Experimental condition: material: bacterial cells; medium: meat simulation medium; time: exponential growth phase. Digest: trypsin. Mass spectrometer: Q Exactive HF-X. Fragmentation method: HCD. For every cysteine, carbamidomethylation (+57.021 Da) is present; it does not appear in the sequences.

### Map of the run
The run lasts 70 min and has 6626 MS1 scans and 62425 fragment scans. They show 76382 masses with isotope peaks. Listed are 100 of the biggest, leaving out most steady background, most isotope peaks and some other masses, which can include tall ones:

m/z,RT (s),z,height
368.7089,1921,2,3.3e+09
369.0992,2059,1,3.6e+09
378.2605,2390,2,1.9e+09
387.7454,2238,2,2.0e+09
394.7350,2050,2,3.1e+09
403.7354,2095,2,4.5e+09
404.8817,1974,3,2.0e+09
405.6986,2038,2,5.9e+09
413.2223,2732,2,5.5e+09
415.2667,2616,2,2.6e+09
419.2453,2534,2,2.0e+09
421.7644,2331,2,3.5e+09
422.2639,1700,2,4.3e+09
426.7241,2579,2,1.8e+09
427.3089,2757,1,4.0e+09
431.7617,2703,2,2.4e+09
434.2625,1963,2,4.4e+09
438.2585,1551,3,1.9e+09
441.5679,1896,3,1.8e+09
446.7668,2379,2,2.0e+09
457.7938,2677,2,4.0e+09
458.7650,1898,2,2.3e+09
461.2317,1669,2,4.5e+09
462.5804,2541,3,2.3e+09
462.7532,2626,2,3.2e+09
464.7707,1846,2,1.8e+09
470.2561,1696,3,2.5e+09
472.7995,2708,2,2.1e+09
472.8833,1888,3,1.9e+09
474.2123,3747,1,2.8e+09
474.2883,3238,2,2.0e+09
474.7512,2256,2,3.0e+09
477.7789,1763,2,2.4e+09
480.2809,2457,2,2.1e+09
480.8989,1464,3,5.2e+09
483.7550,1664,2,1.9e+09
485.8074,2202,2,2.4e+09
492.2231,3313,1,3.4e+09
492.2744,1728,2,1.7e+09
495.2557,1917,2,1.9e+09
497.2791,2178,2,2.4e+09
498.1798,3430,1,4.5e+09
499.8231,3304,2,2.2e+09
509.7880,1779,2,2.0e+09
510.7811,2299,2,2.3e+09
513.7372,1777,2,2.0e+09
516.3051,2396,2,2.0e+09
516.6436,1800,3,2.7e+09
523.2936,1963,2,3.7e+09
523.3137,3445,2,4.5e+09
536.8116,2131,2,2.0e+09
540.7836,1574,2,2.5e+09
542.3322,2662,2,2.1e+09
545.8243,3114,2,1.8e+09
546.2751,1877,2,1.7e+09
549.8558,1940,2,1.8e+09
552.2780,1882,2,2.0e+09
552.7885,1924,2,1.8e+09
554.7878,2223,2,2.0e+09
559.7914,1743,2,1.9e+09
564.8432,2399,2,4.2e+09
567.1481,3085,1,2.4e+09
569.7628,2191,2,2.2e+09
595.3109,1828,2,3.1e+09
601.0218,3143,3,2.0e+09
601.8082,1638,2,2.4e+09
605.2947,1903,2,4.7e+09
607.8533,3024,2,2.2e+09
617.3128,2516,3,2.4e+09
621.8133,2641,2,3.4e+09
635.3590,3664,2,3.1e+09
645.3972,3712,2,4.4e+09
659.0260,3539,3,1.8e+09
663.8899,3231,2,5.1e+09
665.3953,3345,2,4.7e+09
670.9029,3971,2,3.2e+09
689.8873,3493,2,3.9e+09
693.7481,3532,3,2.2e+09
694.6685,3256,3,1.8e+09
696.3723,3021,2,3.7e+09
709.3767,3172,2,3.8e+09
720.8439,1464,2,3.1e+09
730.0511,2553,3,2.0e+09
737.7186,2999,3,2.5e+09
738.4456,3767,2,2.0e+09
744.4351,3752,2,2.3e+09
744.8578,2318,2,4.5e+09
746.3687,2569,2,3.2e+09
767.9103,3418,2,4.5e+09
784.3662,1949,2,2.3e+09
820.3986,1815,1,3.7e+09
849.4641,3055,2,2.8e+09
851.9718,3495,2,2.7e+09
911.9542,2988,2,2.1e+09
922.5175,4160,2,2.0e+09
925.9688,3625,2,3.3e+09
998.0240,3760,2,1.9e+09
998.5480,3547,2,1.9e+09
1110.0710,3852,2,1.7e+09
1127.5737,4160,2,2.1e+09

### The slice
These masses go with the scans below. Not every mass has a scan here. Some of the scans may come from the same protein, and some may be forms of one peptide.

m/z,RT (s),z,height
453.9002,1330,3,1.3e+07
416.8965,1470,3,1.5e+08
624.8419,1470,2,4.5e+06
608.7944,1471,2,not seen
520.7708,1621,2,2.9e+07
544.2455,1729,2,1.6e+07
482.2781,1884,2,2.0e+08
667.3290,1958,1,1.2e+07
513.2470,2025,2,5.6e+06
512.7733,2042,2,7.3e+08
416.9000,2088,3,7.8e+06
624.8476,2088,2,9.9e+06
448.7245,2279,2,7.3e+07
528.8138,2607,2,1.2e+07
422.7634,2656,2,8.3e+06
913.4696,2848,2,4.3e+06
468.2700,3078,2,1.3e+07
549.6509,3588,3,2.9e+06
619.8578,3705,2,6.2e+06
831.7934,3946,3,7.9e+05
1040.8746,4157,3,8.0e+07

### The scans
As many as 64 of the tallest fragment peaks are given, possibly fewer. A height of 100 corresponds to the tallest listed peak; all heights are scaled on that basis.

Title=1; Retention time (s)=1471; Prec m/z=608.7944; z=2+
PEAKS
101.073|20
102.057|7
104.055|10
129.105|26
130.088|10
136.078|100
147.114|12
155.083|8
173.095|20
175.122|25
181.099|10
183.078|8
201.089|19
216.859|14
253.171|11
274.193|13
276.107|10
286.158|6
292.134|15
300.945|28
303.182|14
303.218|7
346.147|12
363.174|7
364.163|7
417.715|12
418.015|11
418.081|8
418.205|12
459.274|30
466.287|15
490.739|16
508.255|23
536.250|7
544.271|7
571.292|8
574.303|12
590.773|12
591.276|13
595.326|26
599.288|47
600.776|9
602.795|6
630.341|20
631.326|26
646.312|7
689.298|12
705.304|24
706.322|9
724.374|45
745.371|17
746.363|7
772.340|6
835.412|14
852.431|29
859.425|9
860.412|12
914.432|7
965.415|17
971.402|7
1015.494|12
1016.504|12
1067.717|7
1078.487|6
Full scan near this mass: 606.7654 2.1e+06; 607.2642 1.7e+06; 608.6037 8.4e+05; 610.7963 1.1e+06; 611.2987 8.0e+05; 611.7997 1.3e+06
Peak annotations: 147.114 y1, 303.218 y2, 466.287 y3, 595.326 y4, 724.374 y5, 852.431 y6, 1015.494 y7, 508.255 y7++, 201.089 b2, 129.105 y1-H2O, 130.088 y1-NH3, 835.412 y6-NH3, 417.715 y6-H2O++, 418.205 y6-NH3++, 183.078 b2-H2O, 346.147 b3-H2O, 102.057 a1, 173.095 a2, 599.288 parent-H2O++, 292.134 int(YQ), 363.174 int(AYQ), 101.073 imm(Q), 136.078 imm(Y), 1016.504 y7 13C
Possible peptides:
1) EAYQEEYRK isolated at M+1: 0.99
Protein: Cation:proton antiporter (RAK27_03795, A0AAW9JQL1)

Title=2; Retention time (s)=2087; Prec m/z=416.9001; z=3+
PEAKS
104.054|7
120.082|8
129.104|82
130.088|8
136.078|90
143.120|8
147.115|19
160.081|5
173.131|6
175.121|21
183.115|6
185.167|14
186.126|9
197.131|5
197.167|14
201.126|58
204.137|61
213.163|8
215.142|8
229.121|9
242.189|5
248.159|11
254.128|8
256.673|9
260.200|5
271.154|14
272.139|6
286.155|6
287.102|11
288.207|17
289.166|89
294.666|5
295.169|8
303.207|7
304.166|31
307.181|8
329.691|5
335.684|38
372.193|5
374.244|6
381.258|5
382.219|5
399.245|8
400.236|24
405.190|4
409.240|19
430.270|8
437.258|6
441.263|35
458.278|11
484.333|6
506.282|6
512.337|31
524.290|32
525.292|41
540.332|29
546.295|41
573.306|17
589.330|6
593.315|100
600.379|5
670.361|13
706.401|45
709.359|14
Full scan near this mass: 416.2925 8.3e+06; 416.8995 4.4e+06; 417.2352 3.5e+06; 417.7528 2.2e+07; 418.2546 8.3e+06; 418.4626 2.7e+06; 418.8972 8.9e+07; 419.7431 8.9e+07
Peak annotations: 147.115 y1, 260.200 y2, 374.244 y3, 546.295 y5, 709.359 y6, 441.263 b4, 540.332 b5, 129.104 y1-H2O, 130.088 y1-NH3, 242.189 y2-H2O, 512.337 a5, 287.102 int(GDN), 136.078 imm(Y)
Possible peptides:
1) GRINVYGDNLK: 0.99
Protein: YtxH domain-containing protein (RAK27_12110, A0AAW9JV24)

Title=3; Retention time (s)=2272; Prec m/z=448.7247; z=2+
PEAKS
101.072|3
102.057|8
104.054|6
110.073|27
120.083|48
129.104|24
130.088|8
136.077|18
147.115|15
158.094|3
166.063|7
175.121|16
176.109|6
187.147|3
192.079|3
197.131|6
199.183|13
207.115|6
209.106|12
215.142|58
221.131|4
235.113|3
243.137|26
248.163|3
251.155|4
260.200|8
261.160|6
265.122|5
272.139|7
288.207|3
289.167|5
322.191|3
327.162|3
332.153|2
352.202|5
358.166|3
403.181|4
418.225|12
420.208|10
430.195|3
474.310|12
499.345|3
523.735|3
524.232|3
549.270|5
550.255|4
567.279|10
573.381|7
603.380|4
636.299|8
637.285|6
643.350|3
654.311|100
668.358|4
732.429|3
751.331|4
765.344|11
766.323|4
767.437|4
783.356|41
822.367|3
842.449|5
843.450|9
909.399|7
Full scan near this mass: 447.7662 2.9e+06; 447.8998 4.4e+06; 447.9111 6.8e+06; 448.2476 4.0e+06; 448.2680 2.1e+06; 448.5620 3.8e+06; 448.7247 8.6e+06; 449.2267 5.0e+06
Peak annotations: 175.121 y1, 289.167 y2, 420.208 y3, 567.279 y4, 654.311 y5, 783.356 y6, 243.137 b2, 158.094 y1-NH3, 272.139 y2-NH3, 403.181 y3-NH3, 549.270 y4-H2O, 550.255 y4-NH3, 636.299 y5-H2O, 637.285 y5-NH3, 765.344 y6-H2O, 766.323 y6-NH3, 215.142 a2, 207.115 int(SF-CO), 235.113 int(SF), 102.057 imm(E), 104.054 imm(M), 120.083 imm(F)
Possible peptides:
1) IESFMNR: 0.99
Protein: YtxH domain-containing protein (RAK27_12110, A0AAW9JV24)

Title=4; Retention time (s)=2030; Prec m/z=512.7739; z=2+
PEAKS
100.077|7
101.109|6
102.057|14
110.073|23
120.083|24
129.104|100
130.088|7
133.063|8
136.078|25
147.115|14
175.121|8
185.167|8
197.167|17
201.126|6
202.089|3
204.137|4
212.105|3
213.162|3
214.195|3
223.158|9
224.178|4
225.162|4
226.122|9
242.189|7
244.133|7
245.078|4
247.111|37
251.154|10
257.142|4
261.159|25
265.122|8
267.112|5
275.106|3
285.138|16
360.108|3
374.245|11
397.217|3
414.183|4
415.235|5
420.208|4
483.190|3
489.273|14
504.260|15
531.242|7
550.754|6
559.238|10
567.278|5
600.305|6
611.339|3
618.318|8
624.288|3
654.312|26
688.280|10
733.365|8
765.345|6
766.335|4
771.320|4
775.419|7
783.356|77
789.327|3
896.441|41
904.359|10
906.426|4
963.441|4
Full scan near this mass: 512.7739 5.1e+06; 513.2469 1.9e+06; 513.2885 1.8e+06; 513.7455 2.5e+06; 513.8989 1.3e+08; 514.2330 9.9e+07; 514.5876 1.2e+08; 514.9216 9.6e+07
Relative to scan 3, this peptide measures about 128.10 Da heavier. Recurring here: that scan's y1, y3, y4, y5 and y6.
Peak annotations: 175.121 y1, 420.208 y3, 567.278 y4, 654.312 y5, 783.356 y6, 896.441 y7, 242.189 b2, 765.345 y6-H2O, 766.335 y6-NH3, 224.178 b2-H2O, 225.162 b2-NH3, 101.109 a1, 214.195 a2, 504.260 parent-NH3++, 102.057 imm(E), 120.083 imm(F)
Possible peptides:
1) KIESFMNR: 0.99
Protein: YtxH domain-containing protein (RAK27_12110, A0AAW9JV24)

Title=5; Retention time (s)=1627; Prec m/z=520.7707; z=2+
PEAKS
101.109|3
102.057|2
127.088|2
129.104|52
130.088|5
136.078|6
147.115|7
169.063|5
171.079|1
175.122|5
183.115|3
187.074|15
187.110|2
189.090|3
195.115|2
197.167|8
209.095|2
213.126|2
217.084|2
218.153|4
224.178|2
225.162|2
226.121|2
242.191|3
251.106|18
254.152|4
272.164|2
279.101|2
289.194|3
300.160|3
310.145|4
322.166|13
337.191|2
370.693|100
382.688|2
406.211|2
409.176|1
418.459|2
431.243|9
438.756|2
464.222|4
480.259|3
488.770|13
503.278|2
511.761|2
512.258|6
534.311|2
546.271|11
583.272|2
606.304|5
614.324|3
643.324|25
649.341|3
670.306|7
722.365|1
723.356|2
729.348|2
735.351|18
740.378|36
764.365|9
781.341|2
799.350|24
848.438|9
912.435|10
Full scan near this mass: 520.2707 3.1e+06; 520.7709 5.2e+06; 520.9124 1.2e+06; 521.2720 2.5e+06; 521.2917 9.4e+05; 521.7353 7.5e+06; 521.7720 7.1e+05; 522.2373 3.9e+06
Against scan 4, the neutral mass is about 15.99 Da heavier. The peaks in common include that scan's b2 and y1. Moved by the same mass: scan 4's y4 to 583.272, y5 to 670.306, y6 to 799.350, y7 to 912.435.
Peak annotations: 175.122 y1, 583.272 y4, 670.306 y5, 799.350 y6, 912.435 y7, 242.191 b2, 606.304 y5-CH4SO, 781.341 y6-H2O, 848.438 y7-CH4SO, 224.178 b2-H2O, 225.162 b2-NH3, 735.351 b6-NH3, 101.109 a1, 488.770 parent-CH4SO++, 511.761 parent-H2O++, 512.258 parent-NH3++, 102.057 imm(E)
Possible peptides:
1) KIESFM[+15.9949]NR: 0.99
Protein: YtxH domain-containing protein (RAK27_12110, A0AAW9JV24)

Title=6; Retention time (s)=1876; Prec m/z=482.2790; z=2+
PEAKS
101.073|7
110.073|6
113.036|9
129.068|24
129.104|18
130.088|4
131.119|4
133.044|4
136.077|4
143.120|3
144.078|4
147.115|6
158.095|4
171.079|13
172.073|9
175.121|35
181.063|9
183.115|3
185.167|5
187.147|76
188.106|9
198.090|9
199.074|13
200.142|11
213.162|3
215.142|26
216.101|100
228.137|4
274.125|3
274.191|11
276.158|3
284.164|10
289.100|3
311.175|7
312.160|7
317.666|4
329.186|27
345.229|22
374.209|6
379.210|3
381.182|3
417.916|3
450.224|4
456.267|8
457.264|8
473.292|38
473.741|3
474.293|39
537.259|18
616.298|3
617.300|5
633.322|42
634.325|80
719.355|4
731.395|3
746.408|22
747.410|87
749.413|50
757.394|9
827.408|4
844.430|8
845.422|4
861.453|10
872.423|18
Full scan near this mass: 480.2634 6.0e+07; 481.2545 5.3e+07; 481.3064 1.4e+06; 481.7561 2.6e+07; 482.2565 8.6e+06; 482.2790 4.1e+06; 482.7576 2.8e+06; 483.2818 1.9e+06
Peak annotations: 147.115 y1, 276.158 y2, 450.224 y4, 537.259 y5, 749.413 y7, 215.142 b2, 129.104 y1-H2O, 130.088 y1-NH3, 187.147 a2
Possible peptides:
1) TIIVSSSEK: 0.75
Protein: YtxH domain-containing protein (RAK27_12110, A0AAW9JV24), if the peptide is right

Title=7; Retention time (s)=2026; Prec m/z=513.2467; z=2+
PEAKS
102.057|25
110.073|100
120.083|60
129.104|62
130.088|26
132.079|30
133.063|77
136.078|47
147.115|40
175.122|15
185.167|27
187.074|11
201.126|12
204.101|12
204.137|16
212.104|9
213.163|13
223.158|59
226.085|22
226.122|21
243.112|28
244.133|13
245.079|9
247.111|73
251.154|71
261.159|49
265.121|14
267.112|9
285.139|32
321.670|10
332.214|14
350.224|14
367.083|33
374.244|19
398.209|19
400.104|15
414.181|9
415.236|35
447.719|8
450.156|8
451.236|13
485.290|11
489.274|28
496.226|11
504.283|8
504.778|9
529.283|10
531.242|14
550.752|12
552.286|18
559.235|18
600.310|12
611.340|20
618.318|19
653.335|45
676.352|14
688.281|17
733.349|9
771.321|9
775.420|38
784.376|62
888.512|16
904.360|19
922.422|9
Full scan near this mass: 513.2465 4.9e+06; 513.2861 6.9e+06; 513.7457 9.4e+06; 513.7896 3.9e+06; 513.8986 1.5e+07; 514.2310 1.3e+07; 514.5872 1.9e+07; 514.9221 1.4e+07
Peak annotations: none
Possible peptides: no reliable match

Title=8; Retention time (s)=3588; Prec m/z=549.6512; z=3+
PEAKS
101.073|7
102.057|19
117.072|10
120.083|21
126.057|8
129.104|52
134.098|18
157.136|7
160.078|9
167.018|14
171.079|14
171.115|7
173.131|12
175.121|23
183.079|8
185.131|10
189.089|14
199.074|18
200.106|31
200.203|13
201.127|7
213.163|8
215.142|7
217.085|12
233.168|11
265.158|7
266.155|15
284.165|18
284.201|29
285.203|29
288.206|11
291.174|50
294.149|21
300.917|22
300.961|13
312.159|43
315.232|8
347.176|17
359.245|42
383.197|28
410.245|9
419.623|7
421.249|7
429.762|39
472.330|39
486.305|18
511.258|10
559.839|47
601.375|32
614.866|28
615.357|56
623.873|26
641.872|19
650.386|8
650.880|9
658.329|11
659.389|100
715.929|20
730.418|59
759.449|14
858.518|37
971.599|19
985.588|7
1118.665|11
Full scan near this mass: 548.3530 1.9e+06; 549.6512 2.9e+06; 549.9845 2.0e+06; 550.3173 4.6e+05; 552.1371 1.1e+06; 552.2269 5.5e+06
Peak annotations: 175.121 y1, 288.206 y2, 359.245 y3, 472.330 y4, 601.375 y5, 730.418 y6, 858.518 y7, 429.762 y7++, 971.599 y8, 486.305 y8++, 1118.665 y9, 559.839 y9++, 623.873 y10++, 659.389 y11++, 715.929 y12++, 759.449 y13++, 217.085 b2, 421.249 y7-NH3++, 614.866 y10-H2O++, 615.357 y10-NH3++, 650.386 y11-H2O++, 650.880 y11-NH3++, 199.074 b2-H2O, 312.159 b3-H2O, 383.197 b4-H2O, 511.258 b5-H2O, 658.329 b6-H2O, 102.057 a1, 189.089 a2, 157.136 int(IA-CO), 173.131 int(SI-CO), 185.131 int(IA), 200.106 int(AQ), 201.127 int(SI), 347.176 int(AQF), 101.073 imm(Q), 120.083 imm(F)
Possible peptides:
1) ESIAQFLKEEIAIR: 0.99
Protein: Cation:proton antiporter (RAK27_03795, A0AAW9JQL1)

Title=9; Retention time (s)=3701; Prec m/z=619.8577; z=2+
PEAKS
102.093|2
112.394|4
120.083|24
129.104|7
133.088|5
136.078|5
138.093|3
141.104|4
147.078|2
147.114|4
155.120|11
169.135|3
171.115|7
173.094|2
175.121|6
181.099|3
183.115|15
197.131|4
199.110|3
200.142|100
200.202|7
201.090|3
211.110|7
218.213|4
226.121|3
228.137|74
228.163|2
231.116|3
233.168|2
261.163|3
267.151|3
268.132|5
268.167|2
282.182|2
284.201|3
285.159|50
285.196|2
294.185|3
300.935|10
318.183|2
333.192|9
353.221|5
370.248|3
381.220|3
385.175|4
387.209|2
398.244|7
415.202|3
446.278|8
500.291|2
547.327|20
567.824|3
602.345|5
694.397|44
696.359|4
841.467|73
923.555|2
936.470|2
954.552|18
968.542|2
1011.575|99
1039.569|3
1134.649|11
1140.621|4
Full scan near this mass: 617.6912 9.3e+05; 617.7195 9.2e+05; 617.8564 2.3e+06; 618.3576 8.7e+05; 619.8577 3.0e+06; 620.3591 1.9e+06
Peak annotations: 175.121 y1, 333.192 y3, 446.278 y4, 547.327 y5, 694.397 y6, 841.467 y7, 954.552 y8, 1011.575 y9, 228.137 b2, 285.159 b3, 398.244 b4, 211.110 b2-NH3, 267.151 b3-H2O, 268.132 b3-NH3, 381.220 b4-NH3, 200.142 a2, 370.248 a4, 171.115 int(LG), 233.168 int(LF-CO), 261.163 int(LF), 284.201 int(LGL), 318.183 int(GLF), 120.083 imm(F)
Possible peptides:
1) NLGLFFTLGTR: 0.99
Protein: Cation:proton antiporter (RAK27_03795, A0AAW9JQL1)

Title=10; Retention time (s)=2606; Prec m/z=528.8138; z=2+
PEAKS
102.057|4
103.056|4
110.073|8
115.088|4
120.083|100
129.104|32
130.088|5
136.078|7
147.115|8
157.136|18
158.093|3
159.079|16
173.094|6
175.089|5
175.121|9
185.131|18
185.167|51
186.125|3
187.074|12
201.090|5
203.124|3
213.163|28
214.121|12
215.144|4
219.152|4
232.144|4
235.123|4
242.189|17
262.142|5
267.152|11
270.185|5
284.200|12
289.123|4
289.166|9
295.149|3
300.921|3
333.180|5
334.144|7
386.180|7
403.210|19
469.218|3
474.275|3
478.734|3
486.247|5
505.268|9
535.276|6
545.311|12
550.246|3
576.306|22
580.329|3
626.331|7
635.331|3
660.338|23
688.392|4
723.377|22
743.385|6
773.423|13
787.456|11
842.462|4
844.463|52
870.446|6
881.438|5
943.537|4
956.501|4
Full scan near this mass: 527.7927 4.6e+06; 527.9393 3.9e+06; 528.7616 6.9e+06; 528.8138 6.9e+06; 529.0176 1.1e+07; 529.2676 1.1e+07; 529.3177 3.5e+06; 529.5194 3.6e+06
Peak annotations: 175.121 y1, 474.275 y4, 545.311 y5, 660.338 y6, 773.423 y7, 844.463 y8, 943.537 y9, 213.163 b2, 284.200 b3, 158.093 y1-NH3, 185.167 a2, 102.057 imm(E)
Possible peptides:
1) LVALDAEVAR: 0.99
Protein: Cation:proton antiporter (RAK27_03795, A0AAW9JQL1)

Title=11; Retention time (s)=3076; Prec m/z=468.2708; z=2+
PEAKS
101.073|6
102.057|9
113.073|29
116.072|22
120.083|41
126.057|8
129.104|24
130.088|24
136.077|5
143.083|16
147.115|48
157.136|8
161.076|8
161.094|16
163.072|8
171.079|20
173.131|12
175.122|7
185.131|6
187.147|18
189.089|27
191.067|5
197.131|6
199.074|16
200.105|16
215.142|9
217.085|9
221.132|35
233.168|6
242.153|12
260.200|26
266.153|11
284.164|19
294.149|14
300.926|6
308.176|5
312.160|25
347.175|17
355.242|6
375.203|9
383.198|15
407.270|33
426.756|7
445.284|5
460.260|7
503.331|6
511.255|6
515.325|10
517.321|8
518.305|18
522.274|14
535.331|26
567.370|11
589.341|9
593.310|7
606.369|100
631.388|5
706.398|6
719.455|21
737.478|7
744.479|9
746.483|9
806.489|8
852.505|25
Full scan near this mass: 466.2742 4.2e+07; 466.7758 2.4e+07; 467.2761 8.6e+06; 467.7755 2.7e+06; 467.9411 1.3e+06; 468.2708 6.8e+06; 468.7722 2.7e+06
Compared with scan 8, the neutral mass is about 711.40 Da lighter. The peaks in common include scan 8's b2. Shifted by that mass: that scan's y7 to 147.115 (y1 here), y8 to 260.200 (y2 here), y9 to 407.270 (y3 here).
Peak annotations: 147.115 y1, 260.200 y2, 407.270 y3, 535.331 y4, 606.369 y5, 719.455 y6, 806.489 y7, 217.085 b2, 129.104 y1-H2O, 130.088 y1-NH3, 517.321 y4-H2O, 518.305 y4-NH3, 589.341 y5-NH3, 199.074 b2-H2O, 312.160 b3-H2O, 383.198 b4-H2O, 511.255 b5-H2O, 102.057 a1, 189.089 a2, 157.136 int(IA-CO), 185.131 int(IA), 200.105 int(AQ), 347.175 int(AQF), 460.260 int(IAQF), 101.073 imm(Q), 120.083 imm(F)
Possible peptides:
1) ESIAQFLK: 0.99
Protein: Cation:proton antiporter (RAK27_03795, A0AAW9JQL1)

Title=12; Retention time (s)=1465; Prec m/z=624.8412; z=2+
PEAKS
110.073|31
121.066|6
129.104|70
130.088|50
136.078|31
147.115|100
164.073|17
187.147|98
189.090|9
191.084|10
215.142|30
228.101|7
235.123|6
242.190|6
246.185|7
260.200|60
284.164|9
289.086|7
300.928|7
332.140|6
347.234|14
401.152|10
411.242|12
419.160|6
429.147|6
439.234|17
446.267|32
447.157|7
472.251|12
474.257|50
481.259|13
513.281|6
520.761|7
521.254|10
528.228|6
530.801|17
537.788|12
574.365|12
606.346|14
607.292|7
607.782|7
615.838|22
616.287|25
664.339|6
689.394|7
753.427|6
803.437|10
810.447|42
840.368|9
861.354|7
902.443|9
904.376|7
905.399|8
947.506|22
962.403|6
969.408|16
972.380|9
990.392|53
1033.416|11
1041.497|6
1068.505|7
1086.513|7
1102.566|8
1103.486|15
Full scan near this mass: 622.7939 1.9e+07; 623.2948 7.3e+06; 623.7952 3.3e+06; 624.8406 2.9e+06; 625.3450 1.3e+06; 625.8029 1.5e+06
Peak annotations: 147.115 y1, 246.185 y2, 347.234 y3, 753.427 y6, 810.447 y7, 947.506 y8, 474.257 y8++, 530.801 y9++, 189.090 b2, 439.234 b4, 902.443 b8, 1102.566 b10, 129.104 y1-H2O, 130.088 y1-NH3, 284.164 b3-H2O, 411.242 a4, 615.838 parent-H2O++, 110.073 imm(H), 136.078 imm(Y)
Possible peptides:
1) STLHGYKDTVK: 0.99
Protein: YtxH domain-containing protein (RAK27_12110, A0AAW9JV24)

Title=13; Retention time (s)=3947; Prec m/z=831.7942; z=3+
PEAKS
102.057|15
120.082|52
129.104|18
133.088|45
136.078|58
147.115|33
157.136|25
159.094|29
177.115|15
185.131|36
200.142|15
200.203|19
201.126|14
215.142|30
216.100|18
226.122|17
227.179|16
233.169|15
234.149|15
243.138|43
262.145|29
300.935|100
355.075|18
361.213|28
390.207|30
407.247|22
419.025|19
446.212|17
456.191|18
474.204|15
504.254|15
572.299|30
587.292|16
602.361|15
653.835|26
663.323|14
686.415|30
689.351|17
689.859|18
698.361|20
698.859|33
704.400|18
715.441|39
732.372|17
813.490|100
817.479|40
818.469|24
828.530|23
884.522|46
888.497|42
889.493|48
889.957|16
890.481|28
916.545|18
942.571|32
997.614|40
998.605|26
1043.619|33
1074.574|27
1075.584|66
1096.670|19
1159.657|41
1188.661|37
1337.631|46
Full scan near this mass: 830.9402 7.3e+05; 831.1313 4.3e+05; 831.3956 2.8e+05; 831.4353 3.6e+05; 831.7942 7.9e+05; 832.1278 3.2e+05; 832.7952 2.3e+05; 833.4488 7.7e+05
Peak annotations: 147.115 y1, 262.145 y2, 361.213 y3, 602.361 y5, 715.441 y6, 828.530 y7, 942.571 y8, 1043.619 y9, 185.131 b2, 1337.631 b12, 889.957 b16++, 129.104 y1-H2O, 157.136 a2, 102.057 imm(E)
Possible peptides:
1) ALEVVDHLSDEEITNLLQIVDK: 0.90
Protein: YtxH domain-containing protein (RAK27_12110, A0AAW9JV24)

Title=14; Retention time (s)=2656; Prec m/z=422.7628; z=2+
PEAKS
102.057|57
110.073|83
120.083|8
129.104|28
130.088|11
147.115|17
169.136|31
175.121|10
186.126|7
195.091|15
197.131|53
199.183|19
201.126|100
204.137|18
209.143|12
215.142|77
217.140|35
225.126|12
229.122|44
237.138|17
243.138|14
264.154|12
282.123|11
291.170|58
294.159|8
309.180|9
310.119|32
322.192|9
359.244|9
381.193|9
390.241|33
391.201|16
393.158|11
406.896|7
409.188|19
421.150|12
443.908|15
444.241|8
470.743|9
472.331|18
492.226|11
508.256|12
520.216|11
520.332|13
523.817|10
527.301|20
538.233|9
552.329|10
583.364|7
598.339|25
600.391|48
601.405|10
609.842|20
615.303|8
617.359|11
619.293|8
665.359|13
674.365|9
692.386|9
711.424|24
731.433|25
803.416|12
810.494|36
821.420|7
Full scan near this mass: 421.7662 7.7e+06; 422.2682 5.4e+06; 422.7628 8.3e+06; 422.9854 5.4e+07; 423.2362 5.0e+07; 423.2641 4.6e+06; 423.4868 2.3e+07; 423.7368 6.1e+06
Peak annotations: 175.121 y1, 359.244 y3, 472.331 y4, 600.391 y5, 731.433 y6, 583.364 y5-NH3, 217.140 a2
Possible peptides:
1) IMQIAIR: 0.90
Protein: Cation:proton antiporter (RAK27_03795, A0AAW9JQL1)

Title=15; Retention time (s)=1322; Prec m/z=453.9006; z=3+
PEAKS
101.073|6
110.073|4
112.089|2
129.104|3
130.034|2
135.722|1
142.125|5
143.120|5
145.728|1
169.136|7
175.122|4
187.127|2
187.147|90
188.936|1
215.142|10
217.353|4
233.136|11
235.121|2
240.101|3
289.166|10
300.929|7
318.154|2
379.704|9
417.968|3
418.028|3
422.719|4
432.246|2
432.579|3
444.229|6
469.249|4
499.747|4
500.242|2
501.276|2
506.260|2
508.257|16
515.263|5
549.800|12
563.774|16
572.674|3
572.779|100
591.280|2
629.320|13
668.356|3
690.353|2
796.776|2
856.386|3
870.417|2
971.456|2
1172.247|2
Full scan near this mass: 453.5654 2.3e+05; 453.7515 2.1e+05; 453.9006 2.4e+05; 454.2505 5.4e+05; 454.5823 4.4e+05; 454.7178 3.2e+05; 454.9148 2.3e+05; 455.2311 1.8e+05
Peak annotations: 175.122 y1, 289.166 y2, 515.263 y4, 379.704 y6++, 444.229 y7++, 508.257 y8++, 572.779 y9++, 629.320 y10++, 215.142 b2, 422.719 b7++, 870.417 y7-NH3, 499.747 y8-NH3++, 563.774 y9-H2O++, 187.147 a2, 500.242 int(IEQE), 101.073 imm(Q), 112.089 imm(R-NH3)
Possible peptides:
1) TIEQESRPENR isolated at M+1: 0.99
Protein: Cation:proton antiporter (RAK27_03795, A0AAW9JQL1)

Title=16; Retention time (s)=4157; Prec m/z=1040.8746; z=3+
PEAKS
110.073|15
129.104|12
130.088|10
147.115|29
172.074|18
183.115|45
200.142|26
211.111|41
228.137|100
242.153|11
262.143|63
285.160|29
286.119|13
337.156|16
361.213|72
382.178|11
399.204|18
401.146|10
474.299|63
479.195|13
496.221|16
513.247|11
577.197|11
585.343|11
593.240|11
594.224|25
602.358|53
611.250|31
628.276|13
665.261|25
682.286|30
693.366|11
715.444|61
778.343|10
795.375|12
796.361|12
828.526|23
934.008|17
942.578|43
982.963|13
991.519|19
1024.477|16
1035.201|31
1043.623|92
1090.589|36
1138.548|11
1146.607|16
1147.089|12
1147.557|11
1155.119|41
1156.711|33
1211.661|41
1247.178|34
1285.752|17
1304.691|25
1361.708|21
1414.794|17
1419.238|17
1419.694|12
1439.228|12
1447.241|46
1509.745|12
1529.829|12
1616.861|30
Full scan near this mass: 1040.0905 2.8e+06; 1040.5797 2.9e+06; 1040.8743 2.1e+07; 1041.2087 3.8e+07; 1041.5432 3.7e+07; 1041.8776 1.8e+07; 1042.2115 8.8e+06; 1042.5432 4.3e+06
Relative to scan 13, this peptide measures about 627.24 Da heavier. The peaks in common include that scan's y1, y2, y3, y5, y6, y7, y8 and y9.
Peak annotations: 147.115 y1, 262.143 y2, 361.213 y3, 474.299 y4, 602.358 y5, 715.444 y6, 828.526 y7, 942.578 y8, 1043.623 y9, 1156.711 y10, 1285.752 y11, 1414.794 y12, 1529.829 y13, 1616.861 y14, 934.008 y16++, 991.519 y17++, 1090.589 y19++, 1155.119 y20++, 1211.661 y21++, 1247.178 y22++, 1304.691 y23++, 1361.708 y24++, 1447.241 y26++, 228.137 b2, 285.160 b3, 399.204 b4, 513.247 b5, 628.276 b6, 982.963 b18++, 129.104 y1-H2O, 130.088 y1-NH3, 1146.607 y20-NH3++, 211.111 b2-NH3, 382.178 b4-NH3, 496.221 b5-NH3, 611.250 b6-NH3, 682.286 b7-NH3, 795.375 b8-NH3, 200.142 a2, 1035.201 parent-NH3+++, 172.074 int(NG), 242.153 int(LQ), 286.119 int(NGN), 401.146 int(GNND), 110.073 imm(H)
Possible peptides:
1) LNGNNDALEVVDHLSDEEITNLLQIVDK: 0.99
Protein: YtxH domain-containing protein (RAK27_12110, A0AAW9JV24)

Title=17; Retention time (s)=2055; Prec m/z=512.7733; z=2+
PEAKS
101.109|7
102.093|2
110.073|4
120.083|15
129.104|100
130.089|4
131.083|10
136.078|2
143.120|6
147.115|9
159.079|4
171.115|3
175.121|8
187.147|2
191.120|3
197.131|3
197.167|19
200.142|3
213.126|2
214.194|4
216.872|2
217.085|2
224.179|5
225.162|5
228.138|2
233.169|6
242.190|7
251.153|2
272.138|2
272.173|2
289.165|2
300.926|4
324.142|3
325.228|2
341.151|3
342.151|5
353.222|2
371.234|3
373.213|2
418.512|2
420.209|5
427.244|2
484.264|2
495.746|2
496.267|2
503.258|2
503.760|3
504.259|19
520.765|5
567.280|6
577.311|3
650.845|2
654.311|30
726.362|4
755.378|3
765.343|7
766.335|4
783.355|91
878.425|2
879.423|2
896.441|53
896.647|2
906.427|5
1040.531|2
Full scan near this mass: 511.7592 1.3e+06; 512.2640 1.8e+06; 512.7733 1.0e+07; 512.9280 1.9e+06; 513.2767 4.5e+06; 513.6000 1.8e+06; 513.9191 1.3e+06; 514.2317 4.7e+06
Same precursor as scan 4 and at about the same time. Shared peaks include that scan's b2, y1, y3, y4, y5, y6 and y7.
Peak annotations: 175.121 y1, 289.165 y2, 420.209 y3, 567.280 y4, 654.311 y5, 783.355 y6, 896.441 y7, 242.190 b2, 371.234 b3, 272.138 y2-NH3, 765.343 y6-H2O, 766.335 y6-NH3, 878.425 y7-H2O, 224.179 b2-H2O, 225.162 b2-NH3, 353.222 b3-H2O, 101.109 a1, 214.194 a2, 504.259 parent-NH3++, 217.085 int(ES), 120.083 imm(F)
Possible peptides:
1) KIESFMNR: 0.99
Protein: YtxH domain-containing protein (RAK27_12110, A0AAW9JV24)

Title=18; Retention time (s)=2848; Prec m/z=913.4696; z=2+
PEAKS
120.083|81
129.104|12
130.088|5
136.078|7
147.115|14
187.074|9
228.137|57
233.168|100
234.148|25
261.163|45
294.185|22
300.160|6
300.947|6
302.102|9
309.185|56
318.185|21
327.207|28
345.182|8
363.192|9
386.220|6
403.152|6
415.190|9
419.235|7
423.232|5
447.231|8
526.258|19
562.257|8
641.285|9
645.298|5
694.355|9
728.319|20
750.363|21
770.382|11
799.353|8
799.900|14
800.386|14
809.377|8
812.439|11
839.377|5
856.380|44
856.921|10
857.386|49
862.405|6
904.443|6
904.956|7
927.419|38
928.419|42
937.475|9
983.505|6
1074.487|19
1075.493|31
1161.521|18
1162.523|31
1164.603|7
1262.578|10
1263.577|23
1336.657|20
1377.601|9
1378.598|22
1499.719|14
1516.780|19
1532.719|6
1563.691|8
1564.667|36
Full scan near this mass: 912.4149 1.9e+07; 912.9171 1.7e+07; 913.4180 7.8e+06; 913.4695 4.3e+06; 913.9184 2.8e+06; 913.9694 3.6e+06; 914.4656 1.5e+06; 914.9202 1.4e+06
Peak annotations: 147.115 y1, 294.185 y2, 423.232 y3, 694.355 y6, 809.377 y7, 937.475 y8, 1164.603 y10, 1336.657 y12, 1499.719 y13, 750.363 y13++, 799.900 y14++, 856.921 y15++, 228.137 b2, 327.207 b3, 129.104 y1-H2O, 130.088 y1-NH3, 645.298 b6-NH3, 904.956 parent-NH3++, 120.083 imm(F), 136.078 imm(Y)
Possible peptides:
1) INVYGDNLKDAAEEFK: 0.90
Protein: YtxH domain-containing protein (RAK27_12110, A0AAW9JV24)

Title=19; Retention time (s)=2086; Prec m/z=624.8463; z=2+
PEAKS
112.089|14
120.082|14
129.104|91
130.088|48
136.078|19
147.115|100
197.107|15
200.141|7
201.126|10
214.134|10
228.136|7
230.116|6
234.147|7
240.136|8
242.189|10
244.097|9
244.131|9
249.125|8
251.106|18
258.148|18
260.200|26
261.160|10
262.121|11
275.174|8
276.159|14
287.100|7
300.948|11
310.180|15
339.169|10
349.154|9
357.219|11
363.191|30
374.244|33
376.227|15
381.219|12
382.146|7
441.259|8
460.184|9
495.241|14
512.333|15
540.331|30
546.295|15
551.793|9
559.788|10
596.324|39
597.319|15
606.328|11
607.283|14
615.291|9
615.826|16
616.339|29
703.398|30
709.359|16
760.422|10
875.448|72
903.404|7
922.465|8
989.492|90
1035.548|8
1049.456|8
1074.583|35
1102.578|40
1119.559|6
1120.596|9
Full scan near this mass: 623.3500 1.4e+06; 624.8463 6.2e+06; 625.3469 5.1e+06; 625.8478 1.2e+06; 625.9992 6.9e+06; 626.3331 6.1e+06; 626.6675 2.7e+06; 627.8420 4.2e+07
Same neutral mass as scan 2, at another charge and at about the same time. Recurring here: scan 2's b4, b5, y1, y2, y3, y5 and y6.
Peak annotations: 147.115 y1, 260.200 y2, 374.244 y3, 546.295 y5, 709.359 y6, 922.465 y8, 1035.548 y9, 214.134 b2, 441.259 b4, 540.331 b5, 703.398 b6, 760.422 b7, 875.448 b8, 989.492 b9, 1102.578 b10, 551.793 b10++, 129.104 y1-H2O, 130.088 y1-NH3, 242.189 y2-H2O, 357.219 y3-NH3, 197.107 b2-NH3, 512.333 a5, 1074.583 a10, 616.339 parent-NH3++, 200.141 int(IN-CO), 228.136 int(IN), 287.100 int(GDN), 112.089 imm(R-NH3), 136.078 imm(Y)
Possible peptides:
1) GRINVYGDNLK: 0.99
Protein: YtxH domain-containing protein (RAK27_12110, A0AAW9JV24)

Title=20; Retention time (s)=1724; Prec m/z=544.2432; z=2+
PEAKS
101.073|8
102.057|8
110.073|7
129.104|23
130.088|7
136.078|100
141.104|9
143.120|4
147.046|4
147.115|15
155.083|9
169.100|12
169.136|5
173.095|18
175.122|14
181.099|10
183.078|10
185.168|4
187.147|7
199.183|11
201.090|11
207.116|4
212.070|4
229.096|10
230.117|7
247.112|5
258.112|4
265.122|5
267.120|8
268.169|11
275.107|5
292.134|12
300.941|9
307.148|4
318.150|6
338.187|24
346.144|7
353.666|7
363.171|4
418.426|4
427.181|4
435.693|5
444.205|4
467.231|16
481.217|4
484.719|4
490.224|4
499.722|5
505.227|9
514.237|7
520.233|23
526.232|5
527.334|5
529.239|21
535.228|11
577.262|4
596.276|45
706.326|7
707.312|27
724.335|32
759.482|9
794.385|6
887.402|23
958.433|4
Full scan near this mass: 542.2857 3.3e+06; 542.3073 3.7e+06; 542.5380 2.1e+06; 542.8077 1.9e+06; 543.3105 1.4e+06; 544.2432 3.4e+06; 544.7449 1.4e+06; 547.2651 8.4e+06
Peak annotations: 175.122 y1, 338.187 y2, 467.231 y3, 596.276 y4, 724.335 y5, 887.402 y6, 444.205 y6++, 958.433 y7, 201.090 b2, 706.326 y5-H2O, 707.312 y5-NH3, 353.666 y5-H2O++, 435.693 y6-NH3++, 183.078 b2-H2O, 346.144 b3-H2O, 102.057 a1, 173.095 a2, 230.117 int(QE-CO), 258.112 int(QE), 292.134 int(YQ), 363.171 int(AYQ), 101.073 imm(Q), 136.078 imm(Y)
Possible peptides:
1) EAYQEEYR: 0.99
Protein: Cation:proton antiporter (RAK27_03795, A0AAW9JQL1)

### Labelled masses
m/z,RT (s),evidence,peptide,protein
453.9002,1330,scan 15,TIEQESRPENR isolated at M+1,Cation:proton antiporter (A0AAW9JQL1)
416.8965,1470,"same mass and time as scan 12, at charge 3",STLHGYKDTVK,YtxH domain-containing protein (A0AAW9JV24)
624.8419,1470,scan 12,STLHGYKDTVK,YtxH domain-containing protein (A0AAW9JV24)
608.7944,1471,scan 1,EAYQEEYRK isolated at M+1,Cation:proton antiporter (A0AAW9JQL1)
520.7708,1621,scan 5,KIESFM[+15.9949]NR,YtxH domain-containing protein (A0AAW9JV24)
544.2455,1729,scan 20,EAYQEEYR,Cation:proton antiporter (A0AAW9JQL1)
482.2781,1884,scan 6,TIIVSSSEK (uncertain),"YtxH domain-containing protein (A0AAW9JV24), if the peptide is right"
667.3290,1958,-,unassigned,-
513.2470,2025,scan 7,unassigned,-
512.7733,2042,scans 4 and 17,KIESFMNR,YtxH domain-containing protein (A0AAW9JV24)
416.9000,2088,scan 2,GRINVYGDNLK,YtxH domain-containing protein (A0AAW9JV24)
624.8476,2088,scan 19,GRINVYGDNLK,YtxH domain-containing protein (A0AAW9JV24)
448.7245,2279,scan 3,IESFMNR,YtxH domain-containing protein (A0AAW9JV24)
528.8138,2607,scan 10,LVALDAEVAR,Cation:proton antiporter (A0AAW9JQL1)
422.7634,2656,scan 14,IMQIAIR,Cation:proton antiporter (A0AAW9JQL1)
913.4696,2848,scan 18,INVYGDNLKDAAEEFK,YtxH domain-containing protein (A0AAW9JV24)
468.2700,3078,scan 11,ESIAQFLK,Cation:proton antiporter (A0AAW9JQL1)
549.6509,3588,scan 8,ESIAQFLKEEIAIR,Cation:proton antiporter (A0AAW9JQL1)
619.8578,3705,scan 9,NLGLFFTLGTR,Cation:proton antiporter (A0AAW9JQL1)
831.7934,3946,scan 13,ALEVVDHLSDEEITNLLQIVDK,YtxH domain-containing protein (A0AAW9JV24)
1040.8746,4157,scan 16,LNGNNDALEVVDHLSDEEITNLLQIVDK,YtxH domain-containing protein (A0AAW9JV24)

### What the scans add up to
- Scans 1, 8, 9, 10, 11, 14, 15 and 20: 8 peptides of Cation:proton antiporter (RAK27_03795, A0AAW9JQL1). These scans cover residues 462-479, 504-527 and 578-597 of its 711 residues.
- Scans 2, 3, 4, 5, 12, 13, 16, 17, 18 and 19: 7 peptides of YtxH domain-containing protein (RAK27_12110, A0AAW9JV24). These scans cover residues 32-39, 50-77 and 83-111 of its 116 residues. Scan 6 may belong here too.